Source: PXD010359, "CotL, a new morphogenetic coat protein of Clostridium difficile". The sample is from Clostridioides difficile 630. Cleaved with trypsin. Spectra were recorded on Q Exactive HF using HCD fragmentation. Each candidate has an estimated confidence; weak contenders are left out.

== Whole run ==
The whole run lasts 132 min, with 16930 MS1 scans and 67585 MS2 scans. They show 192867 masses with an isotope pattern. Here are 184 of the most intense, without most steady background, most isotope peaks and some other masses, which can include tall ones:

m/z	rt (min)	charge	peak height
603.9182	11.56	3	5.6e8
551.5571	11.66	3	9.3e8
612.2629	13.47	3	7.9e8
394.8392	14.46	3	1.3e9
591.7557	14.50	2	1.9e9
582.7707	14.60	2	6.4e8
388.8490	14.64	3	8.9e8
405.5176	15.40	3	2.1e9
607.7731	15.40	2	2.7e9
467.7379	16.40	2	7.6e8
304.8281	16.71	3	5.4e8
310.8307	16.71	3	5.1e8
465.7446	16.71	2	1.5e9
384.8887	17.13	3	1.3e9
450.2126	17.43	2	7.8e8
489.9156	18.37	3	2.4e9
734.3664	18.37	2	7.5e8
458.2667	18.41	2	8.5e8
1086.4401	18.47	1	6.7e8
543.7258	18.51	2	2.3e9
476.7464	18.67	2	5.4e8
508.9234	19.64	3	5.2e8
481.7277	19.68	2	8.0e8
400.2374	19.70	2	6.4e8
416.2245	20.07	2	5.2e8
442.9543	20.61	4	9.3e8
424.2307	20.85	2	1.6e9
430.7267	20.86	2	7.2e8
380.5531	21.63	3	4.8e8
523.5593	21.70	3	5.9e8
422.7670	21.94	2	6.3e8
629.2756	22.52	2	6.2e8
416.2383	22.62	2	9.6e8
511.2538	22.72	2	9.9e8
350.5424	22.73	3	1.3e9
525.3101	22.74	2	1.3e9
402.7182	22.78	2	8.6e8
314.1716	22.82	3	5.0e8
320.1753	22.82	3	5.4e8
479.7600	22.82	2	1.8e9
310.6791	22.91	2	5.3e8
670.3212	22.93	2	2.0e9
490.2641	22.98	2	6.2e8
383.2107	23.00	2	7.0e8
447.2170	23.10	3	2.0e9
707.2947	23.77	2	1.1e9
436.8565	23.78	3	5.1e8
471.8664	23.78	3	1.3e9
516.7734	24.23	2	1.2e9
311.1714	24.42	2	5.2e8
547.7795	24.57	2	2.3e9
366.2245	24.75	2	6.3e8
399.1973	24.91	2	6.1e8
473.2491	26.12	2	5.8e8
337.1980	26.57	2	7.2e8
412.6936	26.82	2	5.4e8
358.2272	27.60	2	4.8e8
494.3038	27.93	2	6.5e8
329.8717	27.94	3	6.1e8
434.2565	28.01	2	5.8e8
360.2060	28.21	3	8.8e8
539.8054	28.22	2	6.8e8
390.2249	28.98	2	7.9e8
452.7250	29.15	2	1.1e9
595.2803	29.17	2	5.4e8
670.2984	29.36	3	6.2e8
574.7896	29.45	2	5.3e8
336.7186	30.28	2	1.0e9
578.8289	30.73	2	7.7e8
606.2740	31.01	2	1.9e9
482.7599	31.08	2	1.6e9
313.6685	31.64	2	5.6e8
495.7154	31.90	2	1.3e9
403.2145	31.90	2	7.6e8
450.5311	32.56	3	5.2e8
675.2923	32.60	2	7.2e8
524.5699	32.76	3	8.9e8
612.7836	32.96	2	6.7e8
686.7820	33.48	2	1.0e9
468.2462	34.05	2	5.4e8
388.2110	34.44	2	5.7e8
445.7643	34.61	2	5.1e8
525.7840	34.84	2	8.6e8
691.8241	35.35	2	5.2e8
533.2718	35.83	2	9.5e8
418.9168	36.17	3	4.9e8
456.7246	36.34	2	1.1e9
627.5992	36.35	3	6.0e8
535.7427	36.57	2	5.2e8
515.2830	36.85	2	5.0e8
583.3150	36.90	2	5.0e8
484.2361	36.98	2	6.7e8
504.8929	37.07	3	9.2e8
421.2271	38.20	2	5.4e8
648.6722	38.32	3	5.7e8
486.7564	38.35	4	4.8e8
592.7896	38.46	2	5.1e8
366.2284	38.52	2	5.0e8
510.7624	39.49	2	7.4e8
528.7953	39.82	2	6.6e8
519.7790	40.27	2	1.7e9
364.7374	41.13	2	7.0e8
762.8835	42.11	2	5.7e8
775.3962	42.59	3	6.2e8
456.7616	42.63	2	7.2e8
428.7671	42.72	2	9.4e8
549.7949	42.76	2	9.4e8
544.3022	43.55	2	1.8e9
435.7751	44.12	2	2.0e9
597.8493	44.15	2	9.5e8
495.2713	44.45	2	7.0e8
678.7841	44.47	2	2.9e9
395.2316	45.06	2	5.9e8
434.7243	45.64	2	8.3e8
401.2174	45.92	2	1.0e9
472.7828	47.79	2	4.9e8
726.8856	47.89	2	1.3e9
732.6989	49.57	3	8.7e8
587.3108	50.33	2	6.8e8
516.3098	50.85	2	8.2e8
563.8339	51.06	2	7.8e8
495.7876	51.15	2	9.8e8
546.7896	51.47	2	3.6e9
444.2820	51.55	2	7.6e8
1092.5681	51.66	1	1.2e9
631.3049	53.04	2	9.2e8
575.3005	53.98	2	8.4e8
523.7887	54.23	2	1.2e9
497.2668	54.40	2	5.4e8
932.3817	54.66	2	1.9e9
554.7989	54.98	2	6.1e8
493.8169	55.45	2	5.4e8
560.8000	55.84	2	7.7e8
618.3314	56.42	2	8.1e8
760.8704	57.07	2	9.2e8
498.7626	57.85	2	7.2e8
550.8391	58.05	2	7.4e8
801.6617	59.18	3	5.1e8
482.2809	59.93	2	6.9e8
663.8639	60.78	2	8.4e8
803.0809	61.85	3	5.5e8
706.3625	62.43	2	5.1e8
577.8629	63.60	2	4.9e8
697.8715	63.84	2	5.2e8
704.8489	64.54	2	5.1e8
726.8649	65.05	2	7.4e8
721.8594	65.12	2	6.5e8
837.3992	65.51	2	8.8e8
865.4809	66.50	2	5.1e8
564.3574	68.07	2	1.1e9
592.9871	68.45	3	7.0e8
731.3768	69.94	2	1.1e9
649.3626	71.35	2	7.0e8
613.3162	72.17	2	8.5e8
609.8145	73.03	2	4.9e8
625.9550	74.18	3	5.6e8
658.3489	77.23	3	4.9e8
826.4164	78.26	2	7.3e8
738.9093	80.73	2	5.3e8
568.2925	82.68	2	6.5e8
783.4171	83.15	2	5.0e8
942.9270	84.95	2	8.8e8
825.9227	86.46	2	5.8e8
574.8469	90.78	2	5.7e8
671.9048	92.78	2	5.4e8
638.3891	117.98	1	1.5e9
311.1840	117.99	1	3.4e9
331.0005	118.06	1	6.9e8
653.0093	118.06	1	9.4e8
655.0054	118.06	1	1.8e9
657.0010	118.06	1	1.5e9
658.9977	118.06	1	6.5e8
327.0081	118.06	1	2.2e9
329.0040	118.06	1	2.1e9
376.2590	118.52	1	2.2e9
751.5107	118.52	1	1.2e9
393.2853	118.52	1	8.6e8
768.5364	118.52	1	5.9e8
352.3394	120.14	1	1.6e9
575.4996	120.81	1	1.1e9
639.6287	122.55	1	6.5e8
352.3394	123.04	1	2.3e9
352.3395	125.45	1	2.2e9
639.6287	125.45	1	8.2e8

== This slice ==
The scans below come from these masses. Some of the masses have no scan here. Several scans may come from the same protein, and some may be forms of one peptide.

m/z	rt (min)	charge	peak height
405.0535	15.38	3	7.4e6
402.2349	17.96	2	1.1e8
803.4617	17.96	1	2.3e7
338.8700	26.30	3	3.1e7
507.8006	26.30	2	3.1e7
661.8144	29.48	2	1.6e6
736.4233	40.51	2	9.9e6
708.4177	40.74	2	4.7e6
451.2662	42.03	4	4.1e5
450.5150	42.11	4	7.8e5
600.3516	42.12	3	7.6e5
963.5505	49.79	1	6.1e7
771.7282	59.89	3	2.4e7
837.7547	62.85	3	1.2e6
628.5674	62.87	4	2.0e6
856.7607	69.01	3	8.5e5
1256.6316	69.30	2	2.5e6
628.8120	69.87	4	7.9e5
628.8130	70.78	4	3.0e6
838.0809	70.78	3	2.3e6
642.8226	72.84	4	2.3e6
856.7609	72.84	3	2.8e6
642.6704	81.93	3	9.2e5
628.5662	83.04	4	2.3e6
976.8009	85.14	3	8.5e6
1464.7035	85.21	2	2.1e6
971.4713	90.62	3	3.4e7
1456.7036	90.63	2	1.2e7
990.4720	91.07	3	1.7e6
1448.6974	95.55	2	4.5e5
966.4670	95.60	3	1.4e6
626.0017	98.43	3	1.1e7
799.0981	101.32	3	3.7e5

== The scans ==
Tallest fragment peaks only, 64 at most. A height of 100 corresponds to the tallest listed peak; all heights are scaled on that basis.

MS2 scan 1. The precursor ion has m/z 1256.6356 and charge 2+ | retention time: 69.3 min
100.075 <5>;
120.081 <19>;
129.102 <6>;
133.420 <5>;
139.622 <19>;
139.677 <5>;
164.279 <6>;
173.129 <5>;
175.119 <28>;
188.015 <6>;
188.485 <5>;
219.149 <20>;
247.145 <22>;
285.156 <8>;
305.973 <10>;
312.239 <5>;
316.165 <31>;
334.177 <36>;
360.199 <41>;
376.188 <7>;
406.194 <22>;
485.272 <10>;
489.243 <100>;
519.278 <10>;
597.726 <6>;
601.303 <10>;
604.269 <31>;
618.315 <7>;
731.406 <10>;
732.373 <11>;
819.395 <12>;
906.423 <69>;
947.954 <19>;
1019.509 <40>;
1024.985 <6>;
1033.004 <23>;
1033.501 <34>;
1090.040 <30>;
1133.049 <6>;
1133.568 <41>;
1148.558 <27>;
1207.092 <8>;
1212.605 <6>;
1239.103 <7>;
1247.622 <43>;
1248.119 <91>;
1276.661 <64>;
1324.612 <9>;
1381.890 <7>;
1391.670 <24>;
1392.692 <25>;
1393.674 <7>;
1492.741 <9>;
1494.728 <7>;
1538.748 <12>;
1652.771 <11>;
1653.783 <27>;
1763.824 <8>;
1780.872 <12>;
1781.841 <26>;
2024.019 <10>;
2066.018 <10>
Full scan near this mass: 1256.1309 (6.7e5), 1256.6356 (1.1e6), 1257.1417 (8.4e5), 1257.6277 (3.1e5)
Fragment matches: y(1) 175.119; y(3) 360.199; y(4) 489.243; y(5) 604.269; y(6) 732.373; y(7) 819.395; y(8) 906.423; y(9) 1019.509; y(10) 1148.558; y(11) 1276.661; y(12) 1391.670; y(13) 1538.748; y(14) 1653.783; y(15) 1781.841; y(16)++ 947.954; y(18) 2066.018; y(18)++ 1033.501; y(19)++ 1090.040; y(20)++ 1133.568; y(21)++ 1207.092; b(2) 247.145; b(3) 334.177; b(6) 618.315; b(7) 731.406; b(16) 1780.872; b(18) 2024.019; y(18)-NH3++ 1024.985; b(3)-H2O 316.165; b(6)-NH3 601.303; b(16)-NH3 1763.824; a(2) 219.149; precursor-H2O++ 1247.622; precursor-NH3++ 1248.119; int. IGN 285.156; F immonium 120.081
Leading candidate: VFSIGNIQN[Deamidated]FDKEISSKDEGQR (moderate) or VFSIGNIQNFDKEISSKDEGQR at M+1 (very low)

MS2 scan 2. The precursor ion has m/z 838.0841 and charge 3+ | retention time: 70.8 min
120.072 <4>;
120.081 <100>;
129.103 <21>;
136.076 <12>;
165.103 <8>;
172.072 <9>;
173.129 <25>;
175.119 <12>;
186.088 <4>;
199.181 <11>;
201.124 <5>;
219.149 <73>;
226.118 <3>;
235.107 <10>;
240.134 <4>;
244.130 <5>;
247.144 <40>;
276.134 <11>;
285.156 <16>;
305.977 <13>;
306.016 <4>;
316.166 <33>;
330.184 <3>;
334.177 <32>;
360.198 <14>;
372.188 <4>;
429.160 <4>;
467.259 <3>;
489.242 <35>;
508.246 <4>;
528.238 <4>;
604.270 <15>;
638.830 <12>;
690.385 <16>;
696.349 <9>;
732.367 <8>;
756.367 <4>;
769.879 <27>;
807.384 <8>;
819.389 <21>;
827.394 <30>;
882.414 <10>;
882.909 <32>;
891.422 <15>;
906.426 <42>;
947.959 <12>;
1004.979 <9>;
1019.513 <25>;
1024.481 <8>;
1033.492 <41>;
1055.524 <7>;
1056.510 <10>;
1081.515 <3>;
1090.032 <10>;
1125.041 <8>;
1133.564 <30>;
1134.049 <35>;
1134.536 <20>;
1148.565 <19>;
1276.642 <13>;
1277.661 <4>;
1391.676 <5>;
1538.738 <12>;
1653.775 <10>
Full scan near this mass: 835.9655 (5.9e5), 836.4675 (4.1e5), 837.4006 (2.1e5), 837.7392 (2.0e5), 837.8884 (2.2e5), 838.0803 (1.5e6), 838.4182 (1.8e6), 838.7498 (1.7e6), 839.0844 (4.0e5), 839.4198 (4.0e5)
Fragment matches: y(1) 175.119; y(3) 360.198; y(4) 489.242; y(5) 604.270; y(6) 732.367; y(7) 819.389; y(8) 906.426; y(9) 1019.513; y(10) 1148.565; y(11) 1276.642; y(11)++ 638.830; y(12) 1391.676; y(12)++ 696.349; y(13) 1538.738; y(13)++ 769.879; y(14) 1653.775; y(14)++ 827.394; y(15)++ 891.422; y(16)++ 947.959; y(17)++ 1004.979; y(18)++ 1033.492; y(19)++ 1090.032; y(20)++ 1133.564; b(2) 247.144; b(3) 334.177; y(15)-NH3++ 882.909; y(18)-H2O++ 1024.481; y(19)-NH3++ 1081.515; y(20)-NH3++ 1125.041; b(3)-H2O 316.166; b(16)-NH3++ 882.414; a(2) 219.149; int. GN 172.072; int. SI-CO 173.129; int. GQ 186.088; int. SI 201.124; int. FS 235.107; int. DK 244.130; int. IGN 285.156; int. SIGN 372.188; F immonium 120.081
Leading candidate: VFSIGNIQN[Deamidated]FDKEISSKDEGQR (very high)

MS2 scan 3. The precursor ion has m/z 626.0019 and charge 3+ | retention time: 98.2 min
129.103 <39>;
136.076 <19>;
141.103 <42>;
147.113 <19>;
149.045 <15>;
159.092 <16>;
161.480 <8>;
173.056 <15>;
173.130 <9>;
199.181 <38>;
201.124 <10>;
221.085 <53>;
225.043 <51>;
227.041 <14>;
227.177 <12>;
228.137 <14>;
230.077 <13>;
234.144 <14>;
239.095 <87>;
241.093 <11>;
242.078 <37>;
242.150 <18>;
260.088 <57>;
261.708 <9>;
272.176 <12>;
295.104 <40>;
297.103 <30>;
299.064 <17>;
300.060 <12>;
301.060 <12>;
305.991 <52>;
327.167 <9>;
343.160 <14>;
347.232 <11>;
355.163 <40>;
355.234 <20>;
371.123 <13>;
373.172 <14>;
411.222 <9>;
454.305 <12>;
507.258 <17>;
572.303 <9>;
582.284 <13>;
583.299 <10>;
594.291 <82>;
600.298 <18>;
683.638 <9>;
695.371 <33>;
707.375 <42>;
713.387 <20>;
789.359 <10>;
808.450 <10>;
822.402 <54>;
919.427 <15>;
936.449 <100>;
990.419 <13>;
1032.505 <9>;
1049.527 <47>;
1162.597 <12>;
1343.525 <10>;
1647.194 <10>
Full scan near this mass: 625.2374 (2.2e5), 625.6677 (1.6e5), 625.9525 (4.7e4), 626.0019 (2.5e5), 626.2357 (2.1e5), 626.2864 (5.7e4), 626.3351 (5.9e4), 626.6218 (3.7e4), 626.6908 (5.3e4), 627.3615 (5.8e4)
Fragment matches: y(1) 147.113; y(3) 347.232; y(4) 507.258; y(5) 594.291; y(6) 707.375; y(7) 822.402; y(8) 936.449; y(9) 1049.527; y(15)++ 808.450; b(2) 173.056; b(3) 260.088; b(4) 373.172; b(7) 600.298; b(8) 713.387; y(1)-H2O 129.103; y(9)-NH3 1032.505; b(3)-H2O 242.078; b(4)-H2O 355.163; b(7)-H2O 582.284; b(8)-H2O 695.371; a(7) 572.303; int. SL-CO 173.130; int. IL-CO 199.181; int. SL 201.124; int. IL 227.177; int. ND 230.077; int. GAI 242.150; int. IND 343.160; int. GAIL 355.234; int. ILIN 454.305
Leading candidate: DGSLVGAILINDLSC[Carbamidomethyl]TVK at M+1 (very high)

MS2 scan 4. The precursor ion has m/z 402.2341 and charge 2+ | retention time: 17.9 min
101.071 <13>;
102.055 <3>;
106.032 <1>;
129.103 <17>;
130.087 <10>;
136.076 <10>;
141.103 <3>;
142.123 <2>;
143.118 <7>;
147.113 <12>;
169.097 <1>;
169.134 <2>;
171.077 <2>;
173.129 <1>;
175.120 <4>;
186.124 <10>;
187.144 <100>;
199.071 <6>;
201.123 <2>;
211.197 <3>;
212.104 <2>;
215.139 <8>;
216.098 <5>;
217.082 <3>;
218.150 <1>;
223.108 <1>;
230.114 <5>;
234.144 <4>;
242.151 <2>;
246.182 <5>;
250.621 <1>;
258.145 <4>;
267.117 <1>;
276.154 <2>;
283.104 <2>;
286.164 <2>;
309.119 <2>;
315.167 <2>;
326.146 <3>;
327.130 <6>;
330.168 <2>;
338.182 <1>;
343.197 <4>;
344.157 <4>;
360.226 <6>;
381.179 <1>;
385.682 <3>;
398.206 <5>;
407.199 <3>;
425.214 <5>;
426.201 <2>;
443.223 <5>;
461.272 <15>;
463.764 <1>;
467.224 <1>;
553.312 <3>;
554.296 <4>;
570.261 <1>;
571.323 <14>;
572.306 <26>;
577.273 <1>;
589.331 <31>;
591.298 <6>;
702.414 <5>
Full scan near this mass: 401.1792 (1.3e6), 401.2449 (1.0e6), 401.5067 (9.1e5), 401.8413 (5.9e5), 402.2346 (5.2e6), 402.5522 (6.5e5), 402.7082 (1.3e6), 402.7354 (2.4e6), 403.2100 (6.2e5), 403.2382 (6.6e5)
Fragment matches: y(1) 147.113; y(2) 246.182; y(3) 360.226; y(4) 461.272; y(5) 589.331; y(6) 702.414; b(2) 215.139; b(3) 343.197; y(1)-H2O 129.103; y(1)-NH3 130.087; y(5)-H2O 571.323; y(5)-NH3 572.306; y(5)-H2O++ 286.164; a(2) 187.144; int. QT-H2O 212.104; int. TN 216.098; int. QT 230.114; int. LQ 242.151; int. TNV 315.167; int. QTN-H2O 326.146; int. QTN 344.157; int. QTNV 443.223; Q immonium 101.071
Leading candidate: TLQTNVK (very high)

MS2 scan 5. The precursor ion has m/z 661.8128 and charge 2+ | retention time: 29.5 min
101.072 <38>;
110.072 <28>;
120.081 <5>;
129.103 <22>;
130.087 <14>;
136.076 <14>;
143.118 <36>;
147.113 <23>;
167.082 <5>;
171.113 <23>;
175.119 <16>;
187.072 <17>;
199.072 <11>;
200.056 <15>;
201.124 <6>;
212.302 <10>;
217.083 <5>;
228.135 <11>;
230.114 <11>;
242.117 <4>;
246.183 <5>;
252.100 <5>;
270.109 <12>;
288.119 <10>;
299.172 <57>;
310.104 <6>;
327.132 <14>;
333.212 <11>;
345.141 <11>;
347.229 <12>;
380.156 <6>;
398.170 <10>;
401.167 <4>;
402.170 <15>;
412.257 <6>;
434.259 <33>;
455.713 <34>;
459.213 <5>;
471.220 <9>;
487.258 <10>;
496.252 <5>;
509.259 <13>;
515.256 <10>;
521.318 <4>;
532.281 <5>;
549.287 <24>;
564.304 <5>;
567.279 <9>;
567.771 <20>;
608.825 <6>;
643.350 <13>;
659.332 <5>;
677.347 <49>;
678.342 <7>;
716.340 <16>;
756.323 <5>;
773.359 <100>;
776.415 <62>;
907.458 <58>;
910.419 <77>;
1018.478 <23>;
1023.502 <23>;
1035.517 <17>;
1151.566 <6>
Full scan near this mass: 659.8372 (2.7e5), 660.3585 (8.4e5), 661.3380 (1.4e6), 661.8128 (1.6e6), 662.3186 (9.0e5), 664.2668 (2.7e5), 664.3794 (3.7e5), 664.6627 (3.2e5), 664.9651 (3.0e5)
Fragment matches: y(1) 147.113; y(2) 246.183; y(3) 333.212; y(4) 434.259; y(5) 549.287; y(6) 677.347; y(7) 776.415; y(8) 907.458; y(9) 1035.517; b(2) 187.072; b(3) 288.119; y(1)-H2O 129.103; y(1)-NH3 130.087; y(6)-H2O 659.332; y(9)-NH3 1018.478; y(9)-H2O++ 509.259; b(3)-H2O 270.109; b(4)-H2O 398.170; int. N[Deamidated]TQ-H2O 327.132; int. N[Deamidated]TQ 345.141; Q immonium 101.072
Leading candidate: AN[Deamidated]TQMVQDTSVK (very high)

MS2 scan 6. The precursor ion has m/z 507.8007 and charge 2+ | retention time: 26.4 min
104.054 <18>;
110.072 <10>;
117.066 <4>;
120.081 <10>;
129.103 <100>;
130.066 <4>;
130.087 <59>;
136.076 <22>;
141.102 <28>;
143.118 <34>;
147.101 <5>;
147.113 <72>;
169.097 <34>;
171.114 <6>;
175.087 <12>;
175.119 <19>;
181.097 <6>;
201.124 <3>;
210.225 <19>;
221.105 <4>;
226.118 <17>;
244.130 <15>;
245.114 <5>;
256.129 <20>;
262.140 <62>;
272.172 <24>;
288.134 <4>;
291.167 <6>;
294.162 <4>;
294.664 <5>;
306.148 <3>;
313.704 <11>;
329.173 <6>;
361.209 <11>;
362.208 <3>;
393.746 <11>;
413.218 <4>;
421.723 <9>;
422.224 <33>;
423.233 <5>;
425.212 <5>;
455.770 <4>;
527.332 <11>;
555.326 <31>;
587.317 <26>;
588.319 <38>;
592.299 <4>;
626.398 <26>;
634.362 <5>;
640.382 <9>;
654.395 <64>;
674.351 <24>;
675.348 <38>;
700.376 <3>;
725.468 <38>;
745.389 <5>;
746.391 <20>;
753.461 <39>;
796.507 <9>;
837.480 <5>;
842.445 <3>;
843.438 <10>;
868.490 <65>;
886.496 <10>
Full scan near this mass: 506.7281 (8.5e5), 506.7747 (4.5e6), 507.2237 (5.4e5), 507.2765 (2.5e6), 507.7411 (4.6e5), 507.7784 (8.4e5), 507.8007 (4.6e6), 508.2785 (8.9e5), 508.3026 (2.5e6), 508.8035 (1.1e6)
Fragment matches: y(1) 147.113; y(2) 262.140; y(3) 361.209; y(7)++ 393.746; b(5) 555.326; b(6) 654.395; b(7) 753.461; b(8) 868.490; y(1)-H2O 129.103; y(1)-NH3 130.087; y(2)-H2O 244.130; y(2)-NH3 245.114; b(4)-NH3 425.212; a(2) 201.124; a(5) 527.332; a(6) 626.398; a(7) 725.468
Leading candidate: IDRGIVVDK (high)
Another precursor seems to contribute: GLPASPGAASGK, 2+, precursor 506.77. Ions: b(2) 171.114; y(3) 291.167; y(7) 587.317; y(8) 674.351; y(9) 745.389

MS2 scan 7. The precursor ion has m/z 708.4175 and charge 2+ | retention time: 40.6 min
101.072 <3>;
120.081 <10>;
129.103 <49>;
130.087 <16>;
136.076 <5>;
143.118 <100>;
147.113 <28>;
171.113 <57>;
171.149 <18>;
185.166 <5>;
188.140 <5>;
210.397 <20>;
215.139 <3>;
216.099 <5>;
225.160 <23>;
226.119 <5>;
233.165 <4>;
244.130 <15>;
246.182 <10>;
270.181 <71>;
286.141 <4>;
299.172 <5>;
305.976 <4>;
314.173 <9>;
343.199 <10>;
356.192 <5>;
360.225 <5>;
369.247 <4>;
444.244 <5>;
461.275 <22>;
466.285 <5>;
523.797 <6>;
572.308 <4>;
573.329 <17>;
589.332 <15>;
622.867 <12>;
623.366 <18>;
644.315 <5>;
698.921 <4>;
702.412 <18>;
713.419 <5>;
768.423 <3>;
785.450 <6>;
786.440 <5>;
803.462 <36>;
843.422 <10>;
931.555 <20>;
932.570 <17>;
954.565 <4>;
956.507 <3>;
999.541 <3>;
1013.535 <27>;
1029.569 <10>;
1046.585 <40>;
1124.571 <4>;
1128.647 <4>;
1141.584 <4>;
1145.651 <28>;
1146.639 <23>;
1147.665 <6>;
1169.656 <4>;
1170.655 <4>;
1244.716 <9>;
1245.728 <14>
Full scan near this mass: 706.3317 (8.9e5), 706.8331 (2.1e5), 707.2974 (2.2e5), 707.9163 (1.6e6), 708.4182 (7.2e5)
Fragment matches: y(1) 147.113; y(2) 246.182; y(3) 360.225; y(4) 461.275; y(5) 589.332; y(6) 702.412; y(7) 803.462; y(8) 931.555; y(8)++ 466.285; y(9) 1046.585; y(9)++ 523.797; y(10) 1145.651; y(10)++ 573.329; y(11) 1244.716; y(11)++ 622.867; b(2) 171.113; b(3) 270.181; b(4) 369.247; b(7) 713.419; b(9) 954.565; b(11) 1169.656; y(1)-H2O 129.103; y(1)-NH3 130.087; y(3)-NH3 343.199; y(4)-NH3 444.244; y(5)-NH3 572.308; y(7)-H2O 785.450; y(7)-NH3 786.440; y(9)-NH3 1029.569; a(2) 143.118; precursor-H2O++ 698.921; int. TL 215.139; int. TN 216.099; int. DK 244.130; int. VVD 314.173; Q immonium 101.072; y(11)++ isotope 623.366; b(11) isotope 1170.655; y(11) isotope 1245.728
Leading candidate: GIVVDKTLQTNVK at M+1 (very high)

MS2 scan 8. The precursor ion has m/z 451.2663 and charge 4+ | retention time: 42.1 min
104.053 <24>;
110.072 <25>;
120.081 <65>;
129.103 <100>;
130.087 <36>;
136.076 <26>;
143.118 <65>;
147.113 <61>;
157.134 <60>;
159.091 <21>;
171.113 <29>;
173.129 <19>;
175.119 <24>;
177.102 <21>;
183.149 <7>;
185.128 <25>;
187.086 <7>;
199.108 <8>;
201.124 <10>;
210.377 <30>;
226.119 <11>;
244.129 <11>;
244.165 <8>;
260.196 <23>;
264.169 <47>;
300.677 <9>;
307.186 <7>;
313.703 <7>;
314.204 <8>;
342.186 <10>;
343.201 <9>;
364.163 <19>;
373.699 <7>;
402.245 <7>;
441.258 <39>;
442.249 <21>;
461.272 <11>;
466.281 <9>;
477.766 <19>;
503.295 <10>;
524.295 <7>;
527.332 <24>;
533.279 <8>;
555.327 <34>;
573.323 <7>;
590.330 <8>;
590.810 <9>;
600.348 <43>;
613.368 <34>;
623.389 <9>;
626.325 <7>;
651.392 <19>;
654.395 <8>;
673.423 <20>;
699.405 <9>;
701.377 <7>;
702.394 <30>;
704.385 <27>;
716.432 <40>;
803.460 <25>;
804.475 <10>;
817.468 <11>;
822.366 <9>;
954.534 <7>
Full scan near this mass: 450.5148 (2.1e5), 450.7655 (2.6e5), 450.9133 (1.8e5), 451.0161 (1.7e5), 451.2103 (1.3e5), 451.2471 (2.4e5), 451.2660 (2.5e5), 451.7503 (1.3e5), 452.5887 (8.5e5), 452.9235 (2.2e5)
Fragment matches: y(1) 147.113; y(4) 461.272; y(7) 803.460; y(8)++ 466.281; y(10)++ 573.323; b(4) 442.249; b(5) 555.327; b(6) 654.395; y(1)-H2O 129.103; y(1)-NH3 130.087; y(3)-NH3 343.201; y(13)-NH3++ 699.405; a(2) 201.124; a(5) 527.332; precursor+++ 600.348
Leading candidate: IDRGIVVDKTLQTNVK at M+3 (high)

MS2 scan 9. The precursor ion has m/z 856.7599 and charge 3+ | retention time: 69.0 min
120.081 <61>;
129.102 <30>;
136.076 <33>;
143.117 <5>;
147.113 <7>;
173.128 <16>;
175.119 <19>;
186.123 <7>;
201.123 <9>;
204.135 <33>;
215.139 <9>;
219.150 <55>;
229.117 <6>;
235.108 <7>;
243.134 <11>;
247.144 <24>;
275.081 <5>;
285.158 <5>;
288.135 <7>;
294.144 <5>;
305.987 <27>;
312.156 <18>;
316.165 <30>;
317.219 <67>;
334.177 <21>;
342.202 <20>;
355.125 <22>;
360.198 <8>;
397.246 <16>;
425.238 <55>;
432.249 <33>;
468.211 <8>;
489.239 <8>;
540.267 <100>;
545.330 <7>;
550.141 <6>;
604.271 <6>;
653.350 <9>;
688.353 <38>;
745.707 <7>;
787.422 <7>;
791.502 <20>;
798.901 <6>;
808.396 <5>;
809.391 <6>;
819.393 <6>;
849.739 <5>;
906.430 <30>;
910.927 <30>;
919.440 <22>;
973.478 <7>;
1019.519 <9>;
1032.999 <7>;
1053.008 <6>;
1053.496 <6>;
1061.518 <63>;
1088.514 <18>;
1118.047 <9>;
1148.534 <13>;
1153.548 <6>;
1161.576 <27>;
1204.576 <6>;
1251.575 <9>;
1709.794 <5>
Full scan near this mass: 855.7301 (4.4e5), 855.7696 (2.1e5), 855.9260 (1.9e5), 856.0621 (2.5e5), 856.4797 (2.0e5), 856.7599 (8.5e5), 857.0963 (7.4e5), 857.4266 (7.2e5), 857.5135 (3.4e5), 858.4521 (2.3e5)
Relative to scan 2, the neutral mass is about 56.03 Da heavier. Recurring here: that scan's b(3), y(1), y(3), y(4), y(5), y(7), y(8) and y(9). Shifted by that mass, divided by the ion's charge: scan 2's y(14) to 1709.794, y(15)++ to 919.440, y(17)++ to 1032.999, y(18)++ to 1061.518, y(19)++ to 1118.047.
Fragment matches: y(1) 175.119; y(3) 360.198; y(4) 489.239; y(5) 604.271; y(7) 819.393; y(8) 906.430; y(9) 1019.519; y(10) 1148.534; y(14) 1709.794; y(15)++ 919.440; y(17)++ 1032.999; y(18)++ 1061.518; y(19)++ 1118.047; y(19)+++ 745.707; y(20)++ 1161.576; b(2) 247.144; b(3) 334.177; y(15)-NH3++ 910.927; y(18)-NH3++ 1053.008; b(3)-H2O 316.165; a(2) 219.150; int. IGN 285.158; F immonium 120.081
Leading candidate: VFSIGNIQNFDK[Carbamidomethyl]EISSKDEGQR (low) or VFSIGNIQNFDKE[Carbamidomethyl]ISSKDEGQR (very low) or VFSIGNIQNFD[Carbamidomethyl]KEISSKDEGQR (very low)

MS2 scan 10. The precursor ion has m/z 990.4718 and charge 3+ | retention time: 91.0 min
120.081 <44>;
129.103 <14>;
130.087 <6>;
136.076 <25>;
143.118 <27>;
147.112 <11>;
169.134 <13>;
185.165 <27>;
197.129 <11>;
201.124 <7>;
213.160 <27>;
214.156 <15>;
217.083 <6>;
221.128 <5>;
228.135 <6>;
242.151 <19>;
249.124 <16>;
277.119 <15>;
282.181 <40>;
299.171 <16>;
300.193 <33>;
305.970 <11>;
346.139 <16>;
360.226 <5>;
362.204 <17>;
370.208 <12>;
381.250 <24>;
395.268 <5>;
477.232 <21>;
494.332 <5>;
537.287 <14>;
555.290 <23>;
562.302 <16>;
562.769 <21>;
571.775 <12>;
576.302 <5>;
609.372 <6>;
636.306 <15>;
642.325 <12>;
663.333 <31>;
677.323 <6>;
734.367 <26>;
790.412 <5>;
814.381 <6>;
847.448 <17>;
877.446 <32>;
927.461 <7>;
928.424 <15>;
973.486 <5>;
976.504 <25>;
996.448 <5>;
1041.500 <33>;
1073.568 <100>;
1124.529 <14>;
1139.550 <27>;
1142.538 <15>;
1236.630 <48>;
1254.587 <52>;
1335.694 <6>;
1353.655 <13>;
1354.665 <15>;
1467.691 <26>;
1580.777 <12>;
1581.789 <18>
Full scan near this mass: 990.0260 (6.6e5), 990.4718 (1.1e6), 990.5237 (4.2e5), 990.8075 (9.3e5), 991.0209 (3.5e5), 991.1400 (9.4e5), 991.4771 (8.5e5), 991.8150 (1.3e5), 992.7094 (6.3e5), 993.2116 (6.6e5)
Fragment matches: y(1) 147.112; y(3) 360.226; y(5) 562.302; y(6) 677.323; y(7) 790.412; y(8) 877.446; y(9) 976.504; y(10) 1073.568; y(10)++ 537.287; y(11) 1236.630; y(12) 1335.694; b(2) 242.151; b(3) 299.171; b(4) 370.208; b(6) 555.290; b(7) 642.325; b(9) 814.381; b(10) 928.424; b(11) 1041.500; b(12) 1142.538; y(1)-H2O 129.103; y(1)-NH3 130.087; b(12)-H2O 1124.529; a(1) 143.118; a(2) 214.156; int. PV-CO 169.134; int. PV 197.129; int. SL 201.124; int. ES 217.083; int. TF-CO 221.128; int. NL 228.135; int. TF 249.124; int. FE 277.119; int. VSL-H2O 282.181; int. VSL 300.193; F immonium 120.081; Y immonium 136.076
Leading candidate: [Carbamidomethyl]-IAGANASGDNLTFESEVYPVSLDAMNVK (low)

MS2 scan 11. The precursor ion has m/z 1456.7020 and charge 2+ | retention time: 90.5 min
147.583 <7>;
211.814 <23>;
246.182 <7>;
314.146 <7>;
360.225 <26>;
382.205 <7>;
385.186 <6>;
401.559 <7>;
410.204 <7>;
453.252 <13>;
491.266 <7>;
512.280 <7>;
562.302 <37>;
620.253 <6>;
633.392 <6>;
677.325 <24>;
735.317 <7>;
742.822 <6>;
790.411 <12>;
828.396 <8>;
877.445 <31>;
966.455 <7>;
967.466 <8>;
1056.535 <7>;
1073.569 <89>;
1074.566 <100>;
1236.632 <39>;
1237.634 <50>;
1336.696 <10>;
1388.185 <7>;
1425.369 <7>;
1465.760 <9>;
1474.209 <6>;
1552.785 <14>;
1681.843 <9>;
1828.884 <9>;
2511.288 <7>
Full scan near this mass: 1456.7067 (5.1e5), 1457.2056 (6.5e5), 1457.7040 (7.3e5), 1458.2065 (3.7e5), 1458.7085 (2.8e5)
Fragment matches: y(2) 246.182; y(3) 360.225; y(4) 491.266; y(5) 562.302; y(6) 677.325; y(7) 790.411; y(8) 877.445; y(10) 1073.569; y(11) 1236.632; y(10)-NH3 1056.535; b(5)-NH3 410.204; int. AGAN 314.146; y(10) isotope 1074.566; y(11) isotope 1237.634
Leading candidate: IAGANASGDNLTFESEVYPVSLDAMNVK (high)

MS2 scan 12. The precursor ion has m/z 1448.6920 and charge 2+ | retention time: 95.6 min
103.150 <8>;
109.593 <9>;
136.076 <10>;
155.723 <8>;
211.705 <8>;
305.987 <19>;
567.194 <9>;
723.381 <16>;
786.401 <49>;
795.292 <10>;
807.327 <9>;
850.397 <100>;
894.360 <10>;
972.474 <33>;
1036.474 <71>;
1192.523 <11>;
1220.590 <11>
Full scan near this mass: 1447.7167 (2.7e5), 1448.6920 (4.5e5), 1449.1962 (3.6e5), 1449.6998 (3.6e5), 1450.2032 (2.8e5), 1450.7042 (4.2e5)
Fragment matches: y(8) 850.397; y(9) 1036.474; y(11) 1220.590; b(7) 795.292; b(8) 894.360; b(11) 1192.523; y(9)-CH4SO 972.474; Y immonium 136.076
Leading candidate: DIYAC[Carbamidomethyl]GDVAQVGNISLAIWPSSVEM[Oxidation]GK (low)

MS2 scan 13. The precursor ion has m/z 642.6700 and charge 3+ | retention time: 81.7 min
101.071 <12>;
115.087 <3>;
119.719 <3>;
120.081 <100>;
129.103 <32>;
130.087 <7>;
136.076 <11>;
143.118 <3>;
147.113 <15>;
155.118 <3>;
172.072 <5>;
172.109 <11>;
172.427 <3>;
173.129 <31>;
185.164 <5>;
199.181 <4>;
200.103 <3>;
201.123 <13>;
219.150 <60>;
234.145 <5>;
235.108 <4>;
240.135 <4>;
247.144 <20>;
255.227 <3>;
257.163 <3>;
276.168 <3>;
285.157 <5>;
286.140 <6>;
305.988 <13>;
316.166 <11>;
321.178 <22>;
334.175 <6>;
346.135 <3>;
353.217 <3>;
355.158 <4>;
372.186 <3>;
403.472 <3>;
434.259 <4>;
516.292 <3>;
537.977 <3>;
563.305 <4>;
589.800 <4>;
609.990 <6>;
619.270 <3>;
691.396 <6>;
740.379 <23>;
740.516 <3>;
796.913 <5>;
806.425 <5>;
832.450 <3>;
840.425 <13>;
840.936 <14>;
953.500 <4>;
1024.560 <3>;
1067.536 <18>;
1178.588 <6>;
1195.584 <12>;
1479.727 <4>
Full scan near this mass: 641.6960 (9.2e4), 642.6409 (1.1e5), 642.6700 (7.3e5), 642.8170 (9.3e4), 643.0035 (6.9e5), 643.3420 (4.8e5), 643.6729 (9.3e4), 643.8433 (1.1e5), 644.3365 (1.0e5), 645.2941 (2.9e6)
Relative to scan 2, the neutral mass is about 586.24 Da lighter. Shared peaks include scan 2's b(2) and b(3). Moved by the same mass, divided by the ion's charge: that scan's y(14) to 1067.536 (y(9) here), y(18)++ to 740.379 (y(13)++ here), y(19)++ to 796.913 (y(14)++ here), y(20)++ to 840.425 (y(15)++ here).
Fragment matches: y(1) 147.113; y(2) 234.145; y(3) 321.178; y(4) 434.259; y(5) 563.305; y(6) 691.396; y(7) 806.425; y(8) 953.500; y(9) 1067.536; y(10) 1195.584; y(13) 1479.727; y(13)++ 740.379; y(14)++ 796.913; y(15)++ 840.425; b(2) 247.144; b(3) 334.175; y(1)-H2O 129.103; y(1)-NH3 130.087; y(10)-NH3 1178.588; y(10)-NH3++ 589.800; b(3)-H2O 316.166; a(2) 219.150; int. GN 172.072; int. SI-CO 173.129; int. SI 201.123; int. FS 235.108; int. IGN 285.157; int. SIGN 372.186; Q immonium 101.071; F immonium 120.081
Leading candidate: VFSIGNIQNFDKEISSK (very high)

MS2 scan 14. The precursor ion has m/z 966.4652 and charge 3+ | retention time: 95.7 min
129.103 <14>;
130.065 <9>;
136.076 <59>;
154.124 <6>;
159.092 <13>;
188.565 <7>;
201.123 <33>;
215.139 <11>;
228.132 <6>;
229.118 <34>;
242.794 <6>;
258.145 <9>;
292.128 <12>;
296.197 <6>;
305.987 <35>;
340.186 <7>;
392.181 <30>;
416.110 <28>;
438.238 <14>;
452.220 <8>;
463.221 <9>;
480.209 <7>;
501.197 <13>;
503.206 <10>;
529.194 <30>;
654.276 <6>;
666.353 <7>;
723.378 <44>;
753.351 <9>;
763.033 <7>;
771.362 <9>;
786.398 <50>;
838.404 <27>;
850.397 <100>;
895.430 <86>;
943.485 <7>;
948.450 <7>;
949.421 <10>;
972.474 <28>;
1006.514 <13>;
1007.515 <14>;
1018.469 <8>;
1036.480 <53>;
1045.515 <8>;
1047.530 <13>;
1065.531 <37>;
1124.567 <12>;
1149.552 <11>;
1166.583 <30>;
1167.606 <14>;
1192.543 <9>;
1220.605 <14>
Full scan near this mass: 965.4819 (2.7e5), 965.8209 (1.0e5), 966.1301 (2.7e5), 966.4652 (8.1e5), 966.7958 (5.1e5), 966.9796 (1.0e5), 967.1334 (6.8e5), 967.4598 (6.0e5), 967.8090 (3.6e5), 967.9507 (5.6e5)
Fragment matches: y(4) 480.209; y(7) 753.351; y(8) 850.397; y(9) 1036.480; y(10) 1149.552; y(11) 1220.605; b(2) 229.118; b(3) 392.181; b(4) 463.221; b(11) 1192.543; y(1)-H2O 129.103; y(8)-CH4SO 786.398; y(9)-CH4SO 972.474; y(9)-H2O 1018.469; a(2) 201.123; Y immonium 136.076; W immonium 159.092
Leading candidate: DIYAC[Carbamidomethyl]GDVAQVGNISLAIWPSSVEM[Oxidation]GK at M+1 (moderate) or DIYAC[Carbamidomethyl]GDVAQVGN[Deamidated]ISLAIWPSSVEM[Oxidation]GK (very low)

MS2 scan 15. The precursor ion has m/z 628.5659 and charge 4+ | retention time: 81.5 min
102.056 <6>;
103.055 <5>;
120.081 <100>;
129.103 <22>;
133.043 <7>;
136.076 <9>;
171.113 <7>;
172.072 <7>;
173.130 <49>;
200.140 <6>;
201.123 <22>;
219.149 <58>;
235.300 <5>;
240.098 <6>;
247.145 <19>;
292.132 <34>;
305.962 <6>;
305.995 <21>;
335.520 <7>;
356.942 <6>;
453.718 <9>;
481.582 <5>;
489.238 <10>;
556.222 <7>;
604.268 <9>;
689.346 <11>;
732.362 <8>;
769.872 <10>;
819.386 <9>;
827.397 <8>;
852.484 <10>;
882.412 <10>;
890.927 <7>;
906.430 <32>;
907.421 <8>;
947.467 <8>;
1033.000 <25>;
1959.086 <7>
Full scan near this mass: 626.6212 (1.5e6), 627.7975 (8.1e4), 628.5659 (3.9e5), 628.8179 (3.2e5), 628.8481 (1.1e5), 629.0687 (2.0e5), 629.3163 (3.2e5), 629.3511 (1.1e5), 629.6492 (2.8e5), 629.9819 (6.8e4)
Compared with scan 2, the neutral mass is about 1.00 Da lighter. The peaks in common include that scan's b(2), y(4), y(5), y(6), y(7), y(8) and y(13)++. Shifted by that mass, divided by the ion's charge: scan 2's y(15)++ to 890.927, y(16)++ to 947.467, y(18)++ to 1033.000.
Fragment matches: y(4) 489.238; y(5) 604.268; y(6) 732.362; y(7) 819.386; y(8) 906.430; y(8)++ 453.718; y(13)++ 769.872; y(15)++ 890.927; y(16)++ 947.467; y(18)++ 1033.000; b(2) 247.145; y(15)-NH3++ 882.412; a(2) 219.149; int. IG 171.113; int. GN 172.072; int. SI-CO 173.130; int. SI 201.123; E immonium 102.056; F immonium 120.081
Leading candidate: VFSIGNIQNFDKEISSKDEGQR (high)

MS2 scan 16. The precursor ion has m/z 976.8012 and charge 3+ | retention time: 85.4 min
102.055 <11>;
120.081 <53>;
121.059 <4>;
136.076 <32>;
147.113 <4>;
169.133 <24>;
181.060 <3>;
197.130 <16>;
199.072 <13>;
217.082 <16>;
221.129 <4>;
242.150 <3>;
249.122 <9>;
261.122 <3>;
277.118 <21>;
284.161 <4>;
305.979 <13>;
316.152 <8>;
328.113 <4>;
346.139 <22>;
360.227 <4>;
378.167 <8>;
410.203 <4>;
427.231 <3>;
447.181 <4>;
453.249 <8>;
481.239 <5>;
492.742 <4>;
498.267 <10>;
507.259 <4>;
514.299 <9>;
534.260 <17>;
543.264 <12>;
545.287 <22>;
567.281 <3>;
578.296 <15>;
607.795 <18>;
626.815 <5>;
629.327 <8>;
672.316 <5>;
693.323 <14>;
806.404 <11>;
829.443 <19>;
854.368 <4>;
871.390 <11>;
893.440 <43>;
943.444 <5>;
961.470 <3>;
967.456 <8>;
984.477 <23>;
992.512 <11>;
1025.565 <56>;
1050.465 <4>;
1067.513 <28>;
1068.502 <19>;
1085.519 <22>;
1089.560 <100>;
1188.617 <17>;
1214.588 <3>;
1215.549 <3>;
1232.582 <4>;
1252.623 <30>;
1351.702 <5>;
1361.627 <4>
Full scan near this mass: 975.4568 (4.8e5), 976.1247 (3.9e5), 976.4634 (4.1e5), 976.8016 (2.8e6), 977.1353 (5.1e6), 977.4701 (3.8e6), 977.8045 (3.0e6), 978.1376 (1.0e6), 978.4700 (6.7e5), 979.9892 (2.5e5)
Compared with scan 11, the neutral mass is about 15.99 Da heavier. Shared peaks include that scan's y(3). Shifted by that mass: scan 11's y(4) to 507.259, y(5) to 578.296, y(6) to 693.323, y(7) to 806.404, y(8) to 893.440.
Fragment matches: y(1) 147.113; y(3) 360.227; y(4) 507.259; y(5) 578.296; y(6) 693.323; y(7) 806.404; y(8) 893.440; y(9) 992.512; y(10) 1089.560; y(10)++ 545.287; y(11) 1252.623; y(11)++ 626.815; y(12) 1351.702; b(3) 242.150; b(5) 427.231; b(6) 498.267; b(10) 871.390; b(11) 984.477; b(12) 1085.519; b(13) 1232.582; b(14) 1361.627; y(5)-CH4SO 514.299; y(6)-CH4SO 629.327; y(8)-CH4SO 829.443; y(10)-CH4SO 1025.565; b(5)-NH3 410.203; b(6)-NH3 481.239; b(7)-H2O 567.281; b(10)-NH3 854.368; b(11)-NH3 967.456; b(12)-H2O 1067.513; b(12)-NH3 1068.502; b(13)-H2O 1214.588; b(13)-NH3 1215.549; int. PV-CO 169.133; int. PV 197.130; int. ES-H2O 199.072; int. ES 217.082; int. TF-CO 221.129; int. TF 249.122; int. YP 261.122; int. FE 277.118; int. PVS 284.161; int. SEV 316.152; int. TFE 378.167; E immonium 102.055; F immonium 120.081; Y immonium 136.076
Leading candidate: IAGANASGDNLTFESEVYPVSLDAM[Oxidation]NVK (very high)

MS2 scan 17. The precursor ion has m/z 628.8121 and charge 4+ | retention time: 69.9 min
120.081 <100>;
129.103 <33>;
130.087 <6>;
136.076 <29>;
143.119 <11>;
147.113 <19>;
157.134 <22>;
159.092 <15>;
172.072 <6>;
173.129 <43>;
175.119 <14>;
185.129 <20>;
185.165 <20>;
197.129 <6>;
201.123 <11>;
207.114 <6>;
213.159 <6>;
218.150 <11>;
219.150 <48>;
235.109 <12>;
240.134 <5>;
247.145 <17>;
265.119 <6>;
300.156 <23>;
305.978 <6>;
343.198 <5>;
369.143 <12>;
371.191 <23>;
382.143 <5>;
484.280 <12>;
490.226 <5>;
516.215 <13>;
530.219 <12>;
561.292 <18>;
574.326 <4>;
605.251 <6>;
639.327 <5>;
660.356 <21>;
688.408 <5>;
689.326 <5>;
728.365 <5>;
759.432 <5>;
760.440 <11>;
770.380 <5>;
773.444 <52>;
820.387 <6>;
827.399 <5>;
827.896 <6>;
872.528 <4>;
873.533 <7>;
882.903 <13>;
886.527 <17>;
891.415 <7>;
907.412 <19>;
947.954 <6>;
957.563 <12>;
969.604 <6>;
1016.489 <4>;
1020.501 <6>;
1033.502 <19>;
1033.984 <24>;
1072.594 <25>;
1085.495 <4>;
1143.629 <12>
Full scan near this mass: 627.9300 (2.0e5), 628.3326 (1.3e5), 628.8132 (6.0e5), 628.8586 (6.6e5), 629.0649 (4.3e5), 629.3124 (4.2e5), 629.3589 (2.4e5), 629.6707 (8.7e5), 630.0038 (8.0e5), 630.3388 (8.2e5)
Same neutral mass as scan 2, at another charge. A modification may sit on another residue here, which would move the fragments between the two sites. Shared peaks include scan 2's b(2), y(1), y(14)++, y(15)++, y(16)++ and y(18)++.
Fragment matches: y(1) 175.119; y(4) 490.226; y(5) 605.251; y(7) 820.387; y(8) 907.412; y(9) 1020.501; y(11)++ 639.327; y(13)++ 770.380; y(14)++ 827.399; y(15)++ 891.415; y(16)++ 947.954; y(18)++ 1033.502; y(18)+++ 689.326; b(2) 247.145; y(15)-NH3++ 882.903; a(2) 219.150; F immonium 120.081; y(14)++ isotope 827.896
Leading candidate: VFSIGNIQNFDKEISSKDEGQ[Deamidated]R (high)

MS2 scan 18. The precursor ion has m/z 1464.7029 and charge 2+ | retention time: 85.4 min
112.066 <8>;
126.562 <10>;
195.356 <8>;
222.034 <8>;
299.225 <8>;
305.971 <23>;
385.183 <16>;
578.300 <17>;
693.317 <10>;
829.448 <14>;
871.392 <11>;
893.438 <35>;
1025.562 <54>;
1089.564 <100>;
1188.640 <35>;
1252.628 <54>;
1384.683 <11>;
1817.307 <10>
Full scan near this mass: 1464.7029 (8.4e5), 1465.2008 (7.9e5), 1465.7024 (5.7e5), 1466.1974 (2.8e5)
Same neutral mass as scan 16, in a different charge state and at about the same time. Shared peaks include that scan's b(10), y(5), y(6), y(8), y(10) and y(11).
Fragment matches: y(5) 578.300; y(6) 693.317; y(8) 893.438; y(10) 1089.564; y(11) 1252.628; b(10) 871.392; y(8)-CH4SO 829.448; y(10)-CH4SO 1025.562
Leading candidate: IAGANASGDNLTFESEVYPVSLDAM[Oxidation]NVK (low)

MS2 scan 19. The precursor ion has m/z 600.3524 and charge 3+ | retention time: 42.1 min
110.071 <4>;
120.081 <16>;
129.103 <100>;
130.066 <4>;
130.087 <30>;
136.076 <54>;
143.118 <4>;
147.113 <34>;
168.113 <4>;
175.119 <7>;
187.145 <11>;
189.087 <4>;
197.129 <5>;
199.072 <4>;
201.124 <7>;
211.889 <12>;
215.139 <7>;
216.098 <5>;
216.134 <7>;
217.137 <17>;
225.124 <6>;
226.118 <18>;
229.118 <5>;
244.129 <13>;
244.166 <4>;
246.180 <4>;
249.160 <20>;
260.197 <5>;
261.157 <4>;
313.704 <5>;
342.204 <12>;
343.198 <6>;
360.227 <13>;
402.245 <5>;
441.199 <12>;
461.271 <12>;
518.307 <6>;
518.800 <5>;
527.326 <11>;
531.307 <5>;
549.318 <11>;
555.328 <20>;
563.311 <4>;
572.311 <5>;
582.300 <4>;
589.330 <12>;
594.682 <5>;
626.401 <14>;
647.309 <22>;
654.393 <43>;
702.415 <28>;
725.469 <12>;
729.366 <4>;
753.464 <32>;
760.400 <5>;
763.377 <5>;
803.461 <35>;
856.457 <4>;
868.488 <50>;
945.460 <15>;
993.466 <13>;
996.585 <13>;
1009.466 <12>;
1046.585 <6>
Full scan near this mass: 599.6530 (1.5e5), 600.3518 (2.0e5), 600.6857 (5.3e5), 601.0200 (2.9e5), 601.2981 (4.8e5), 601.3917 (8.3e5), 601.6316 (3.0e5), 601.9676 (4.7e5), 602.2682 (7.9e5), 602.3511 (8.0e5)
Relative to scan 6, the neutral mass is about 784.45 Da heavier. The peaks in common include scan 6's b(5), b(6), b(7), b(8) and y(1). Moved by the same mass: that scan's y(2) to 1046.585 (y(9) here).
Fragment matches: y(1) 147.113; y(2) 246.180; y(3) 360.227; y(4) 461.271; y(5) 589.330; y(6) 702.415; y(7) 803.461; y(9) 1046.585; b(2) 229.118; b(5) 555.328; b(6) 654.393; b(7) 753.464; b(8) 868.488; b(9) 996.585; b(10)++ 549.318; y(1)-H2O 129.103; y(1)-NH3 130.087; y(3)-NH3 343.198; y(5)-NH3 572.311; a(2) 201.124; a(5) 527.326; a(6) 626.401; a(7) 725.469; precursor-NH3+++ 594.682; int. TL-CO 187.145; int. TL-H2O 197.129; int. TL 215.139; int. TN 216.098; int. DK-CO 216.134; int. DK 244.129
Leading candidate: IDRGIVVDKTLQTNVK (very high)

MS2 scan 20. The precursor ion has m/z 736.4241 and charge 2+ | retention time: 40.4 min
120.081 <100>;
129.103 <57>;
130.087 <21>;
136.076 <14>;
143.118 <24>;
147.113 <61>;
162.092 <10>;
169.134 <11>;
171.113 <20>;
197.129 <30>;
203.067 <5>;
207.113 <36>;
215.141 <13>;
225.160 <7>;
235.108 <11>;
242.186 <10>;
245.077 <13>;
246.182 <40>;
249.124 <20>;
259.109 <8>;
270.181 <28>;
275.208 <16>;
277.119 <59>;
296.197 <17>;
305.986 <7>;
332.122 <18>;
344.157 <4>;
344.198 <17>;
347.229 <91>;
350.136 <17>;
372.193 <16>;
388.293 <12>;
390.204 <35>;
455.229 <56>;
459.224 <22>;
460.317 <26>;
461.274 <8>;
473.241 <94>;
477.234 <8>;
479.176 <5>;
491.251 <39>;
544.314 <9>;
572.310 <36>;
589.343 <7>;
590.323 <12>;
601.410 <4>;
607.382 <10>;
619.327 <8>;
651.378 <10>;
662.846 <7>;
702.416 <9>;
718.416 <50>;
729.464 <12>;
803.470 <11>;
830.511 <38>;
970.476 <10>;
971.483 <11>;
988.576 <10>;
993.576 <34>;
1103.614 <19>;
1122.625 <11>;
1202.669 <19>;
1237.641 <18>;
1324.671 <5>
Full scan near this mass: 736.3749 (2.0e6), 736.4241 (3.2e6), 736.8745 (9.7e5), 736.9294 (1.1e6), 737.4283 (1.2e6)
Relative to scan 19, this peptide measures about 327.20 Da lighter. The peaks in common include that scan's y(1), y(2), y(4), y(6) and y(7).
Fragment matches: y(1) 147.113; y(2) 246.182; y(4) 461.274; y(6) 702.416; y(7) 803.470; y(8) 988.576; y(9) 1103.614; y(10) 1202.669; y(11)++ 651.378; b(2) 171.113; b(3) 270.181; y(1)-H2O 129.103; y(1)-NH3 130.087; y(5)-NH3 572.310; b(9)-H2O 993.576; a(2) 143.118; a(3) 242.186; int. QTN 344.157
Leading candidate: GIVVDK[Carbamidomethyl]TLQTNVK (moderate)

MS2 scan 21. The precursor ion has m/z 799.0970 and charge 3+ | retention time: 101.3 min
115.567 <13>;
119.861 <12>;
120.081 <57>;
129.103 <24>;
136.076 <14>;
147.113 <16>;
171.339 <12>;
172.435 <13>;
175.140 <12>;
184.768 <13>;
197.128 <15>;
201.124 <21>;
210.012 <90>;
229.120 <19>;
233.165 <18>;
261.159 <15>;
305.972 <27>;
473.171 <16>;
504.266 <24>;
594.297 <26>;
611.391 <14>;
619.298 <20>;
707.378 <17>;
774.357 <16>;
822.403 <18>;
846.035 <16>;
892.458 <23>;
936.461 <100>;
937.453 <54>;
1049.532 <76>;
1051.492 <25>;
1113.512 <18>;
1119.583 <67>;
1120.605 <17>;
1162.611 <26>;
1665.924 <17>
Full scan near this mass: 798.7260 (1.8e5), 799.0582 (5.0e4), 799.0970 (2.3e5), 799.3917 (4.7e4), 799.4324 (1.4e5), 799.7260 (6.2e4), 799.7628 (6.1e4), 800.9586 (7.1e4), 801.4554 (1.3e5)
Fragment matches: y(1) 147.113; y(5) 594.297; y(6) 707.378; y(7) 822.403; y(8) 936.461; y(9) 1049.532; y(10) 1162.611; b(2) 261.159; b(8) 892.458; b(11) 1119.583; y(1)-H2O 129.103; a(2) 233.165; int. SL 201.124; int. DL 229.120; F immonium 120.081
Leading candidate: LFMKDGSLVGAILINDLSC[Carbamidomethyl]TVK at M+1 (high)

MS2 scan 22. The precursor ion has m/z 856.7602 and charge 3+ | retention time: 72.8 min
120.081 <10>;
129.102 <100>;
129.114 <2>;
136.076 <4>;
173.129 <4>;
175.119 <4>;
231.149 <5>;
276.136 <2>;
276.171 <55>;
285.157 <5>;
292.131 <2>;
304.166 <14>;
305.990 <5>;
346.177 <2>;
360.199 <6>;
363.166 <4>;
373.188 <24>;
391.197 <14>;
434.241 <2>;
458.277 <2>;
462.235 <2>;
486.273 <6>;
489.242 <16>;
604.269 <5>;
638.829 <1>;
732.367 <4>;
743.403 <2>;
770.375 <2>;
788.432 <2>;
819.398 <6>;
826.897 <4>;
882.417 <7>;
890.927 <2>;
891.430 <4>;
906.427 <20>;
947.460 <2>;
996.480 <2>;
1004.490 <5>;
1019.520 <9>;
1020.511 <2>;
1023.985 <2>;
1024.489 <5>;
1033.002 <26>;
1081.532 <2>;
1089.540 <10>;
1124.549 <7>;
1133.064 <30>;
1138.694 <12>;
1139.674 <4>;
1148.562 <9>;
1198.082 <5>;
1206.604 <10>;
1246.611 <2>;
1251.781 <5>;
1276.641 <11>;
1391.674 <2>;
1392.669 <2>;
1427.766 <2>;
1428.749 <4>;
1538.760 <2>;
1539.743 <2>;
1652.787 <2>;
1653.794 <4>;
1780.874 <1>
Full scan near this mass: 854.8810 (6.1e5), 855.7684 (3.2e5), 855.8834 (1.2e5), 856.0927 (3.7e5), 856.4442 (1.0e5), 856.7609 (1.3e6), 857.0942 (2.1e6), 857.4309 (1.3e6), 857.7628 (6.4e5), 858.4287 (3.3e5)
Compared with scan 15, this peptide measures about 57.02 Da heavier. Recurring here: scan 15's y(4), y(5), y(6), y(7), y(8), y(15)++, y(16)++ and y(18)++. Shifted by that mass: that scan's b(2) to 304.166.
Fragment matches: y(1) 175.119; y(3) 360.199; y(4) 489.242; y(5) 604.269; y(6) 732.367; y(7) 819.398; y(8) 906.427; y(9) 1019.520; y(10) 1148.562; y(11) 1276.641; y(11)++ 638.829; y(12) 1391.674; y(13) 1538.760; y(14) 1652.787; y(14)++ 826.897; y(15)++ 890.927; y(16)++ 947.460; y(17)++ 1004.490; y(18)++ 1033.002; y(19)++ 1089.540; y(20)++ 1133.064; y(21)++ 1206.604; b(2) 304.166; b(3) 391.197; b(7) 788.432; y(15)-NH3++ 882.417; y(18)-H2O++ 1023.985; y(18)-NH3++ 1024.489; y(21)-NH3++ 1198.082; b(3)-H2O 373.188; b(4)-H2O 486.273; b(20)-H2O++ 1124.549; a(1) 129.102; a(2) 276.171; int. IGN 285.157; F immonium 120.081; R immonium 129.114; y(15)++ isotope 891.430; y(12) isotope 1392.669
Leading candidate: [Carbamidomethyl]-VFSIGNIQNFDKEISSKDEGQR (high)

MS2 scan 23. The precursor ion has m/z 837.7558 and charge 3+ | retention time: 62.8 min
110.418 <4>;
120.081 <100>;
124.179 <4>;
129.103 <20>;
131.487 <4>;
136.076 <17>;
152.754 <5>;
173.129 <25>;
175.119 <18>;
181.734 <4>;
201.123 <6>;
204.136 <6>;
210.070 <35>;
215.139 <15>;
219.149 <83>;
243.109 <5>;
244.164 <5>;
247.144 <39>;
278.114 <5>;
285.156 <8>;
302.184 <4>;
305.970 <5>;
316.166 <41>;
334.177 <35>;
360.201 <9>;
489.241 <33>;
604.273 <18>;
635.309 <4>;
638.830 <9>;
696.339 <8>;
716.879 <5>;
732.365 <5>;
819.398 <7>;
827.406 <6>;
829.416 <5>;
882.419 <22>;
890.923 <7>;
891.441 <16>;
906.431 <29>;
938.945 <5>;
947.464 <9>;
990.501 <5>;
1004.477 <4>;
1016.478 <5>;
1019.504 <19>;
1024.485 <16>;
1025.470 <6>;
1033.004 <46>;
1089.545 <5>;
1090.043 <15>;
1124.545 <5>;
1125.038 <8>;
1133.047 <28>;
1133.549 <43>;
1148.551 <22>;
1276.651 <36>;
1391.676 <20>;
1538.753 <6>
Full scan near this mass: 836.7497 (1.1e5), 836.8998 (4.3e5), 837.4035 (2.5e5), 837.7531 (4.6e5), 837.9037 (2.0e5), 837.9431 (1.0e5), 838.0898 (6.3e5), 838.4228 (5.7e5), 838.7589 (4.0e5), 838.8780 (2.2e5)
Same neutral mass as scan 15, in a different charge state, but 19 min earlier. Shared peaks include that scan's y(4), y(5), y(6), y(7), y(8), y(15)++, y(16)++ and y(18)++.
Fragment matches: y(1) 175.119; y(3) 360.201; y(4) 489.241; y(5) 604.273; y(6) 732.365; y(7) 819.398; y(8) 906.431; y(9) 1019.504; y(10) 1148.551; y(11) 1276.651; y(11)++ 638.830; y(12) 1391.676; y(12)++ 696.339; y(13) 1538.753; y(15)++ 890.923; y(16)++ 947.464; y(17)++ 1004.477; y(18)++ 1033.004; y(19)++ 1089.545; y(20)++ 1133.047; b(2) 247.144; b(3) 334.177; y(15)-NH3++ 882.419; y(16)-NH3++ 938.945; y(18)-NH3++ 1024.485; y(20)-NH3++ 1124.545; b(3)-H2O 316.166; a(2) 219.149; int. SI-CO 173.129; int. SI 201.123; int. QN 243.109; int. IGN 285.156; F immonium 120.081; y(20)-NH3++ isotope 1125.038; y(20)++ isotope 1133.549
Leading candidate: VFSIGNIQNFDKEISSKDEGQR (very high)

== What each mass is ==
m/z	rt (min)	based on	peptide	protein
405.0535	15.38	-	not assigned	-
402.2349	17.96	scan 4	TLQTNVK	Oxidoreductase (Q186H7)
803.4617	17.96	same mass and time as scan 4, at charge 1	TLQTNVK	Oxidoreductase (Q186H7)
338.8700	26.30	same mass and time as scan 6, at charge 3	IDRGIVVDK	Oxidoreductase (Q186H7)
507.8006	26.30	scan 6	IDRGIVVDK	Oxidoreductase (Q186H7)
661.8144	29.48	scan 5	AN[Deamidated]TQMVQDTSVK	Oxidoreductase (Q186H7)
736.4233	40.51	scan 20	GIVVDK[Carbamidomethyl]TLQTNVK (uncertain)	Oxidoreductase (Q186H7), if the peptide is right
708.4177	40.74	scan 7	GIVVDKTLQTNVK at M+1	Oxidoreductase (Q186H7)
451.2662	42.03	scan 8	IDRGIVVDKTLQTNVK at M+3	Oxidoreductase (Q186H7)
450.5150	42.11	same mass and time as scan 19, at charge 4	IDRGIVVDKTLQTNVK	Oxidoreductase (Q186H7)
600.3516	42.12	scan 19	IDRGIVVDKTLQTNVK	Oxidoreductase (Q186H7)
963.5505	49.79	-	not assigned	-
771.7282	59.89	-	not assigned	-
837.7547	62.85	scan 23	VFSIGNIQNFDKEISSKDEGQR	Oxidoreductase (Q186H7)
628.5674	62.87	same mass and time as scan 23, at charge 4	VFSIGNIQNFDKEISSKDEGQR	Oxidoreductase (Q186H7)
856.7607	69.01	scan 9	VFSIGNIQNFDK[Carbamidomethyl]EISSKDEGQR (uncertain)	Oxidoreductase (Q186H7), if the peptide is right
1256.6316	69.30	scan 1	VFSIGNIQN[Deamidated]FDKEISSKDEGQR (uncertain)	Oxidoreductase (Q186H7)
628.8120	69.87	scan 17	VFSIGNIQNFDKEISSKDEGQ[Deamidated]R	Oxidoreductase (Q186H7)
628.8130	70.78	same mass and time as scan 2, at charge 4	VFSIGNIQN[Deamidated]FDKEISSKDEGQR	Oxidoreductase (Q186H7)
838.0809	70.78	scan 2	VFSIGNIQN[Deamidated]FDKEISSKDEGQR	Oxidoreductase (Q186H7)
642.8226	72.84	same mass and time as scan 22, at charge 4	[Carbamidomethyl]-VFSIGNIQNFDKEISSKDEGQR	Oxidoreductase (Q186H7)
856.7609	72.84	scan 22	[Carbamidomethyl]-VFSIGNIQNFDKEISSKDEGQR	Oxidoreductase (Q186H7)
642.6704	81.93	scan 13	VFSIGNIQNFDKEISSK	Oxidoreductase (Q186H7)
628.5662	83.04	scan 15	VFSIGNIQNFDKEISSKDEGQR	Oxidoreductase (Q186H7)
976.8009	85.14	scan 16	IAGANASGDNLTFESEVYPVSLDAM[Oxidation]NVK	Oxidoreductase (Q186H7)
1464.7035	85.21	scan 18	IAGANASGDNLTFESEVYPVSLDAM[Oxidation]NVK (uncertain)	Oxidoreductase (Q186H7), if the peptide is right
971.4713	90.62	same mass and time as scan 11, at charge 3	IAGANASGDNLTFESEVYPVSLDAMNVK	Oxidoreductase (Q186H7)
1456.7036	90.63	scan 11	IAGANASGDNLTFESEVYPVSLDAMNVK	Oxidoreductase (Q186H7)
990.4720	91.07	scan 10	[Carbamidomethyl]-IAGANASGDNLTFESEVYPVSLDAMNVK (only a guess)	Oxidoreductase (Q186H7), if the peptide is right
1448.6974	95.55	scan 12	DIYAC[Carbamidomethyl]GDVAQVGNISLAIWPSSVEM[Oxidation]GK (uncertain)	Oxidoreductase (Q186H7), if the peptide is right
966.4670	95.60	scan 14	DIYAC[Carbamidomethyl]GDVAQVGNISLAIWPSSVEM[Oxidation]GK at M+1 (uncertain)	Oxidoreductase (Q186H7)
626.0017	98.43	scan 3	DGSLVGAILINDLSC[Carbamidomethyl]TVK at M+1	Oxidoreductase (Q186H7)
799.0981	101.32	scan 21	LFMKDGSLVGAILINDLSC[Carbamidomethyl]TVK at M+1	Oxidoreductase (Q186H7)

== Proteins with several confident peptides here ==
- Scans 1, 2, 3, 4, 5, 6, 7, 8, 11, 13, 14, 15, 16, 17, 19, 21, 22 and 23: 11 peptides of Oxidoreductase (CD630_16230, Q186H7). These scans cover residues 693-797 and 802-823 of its 843 residues. Scans 9, 10, 12, 18 and 20 may belong here too.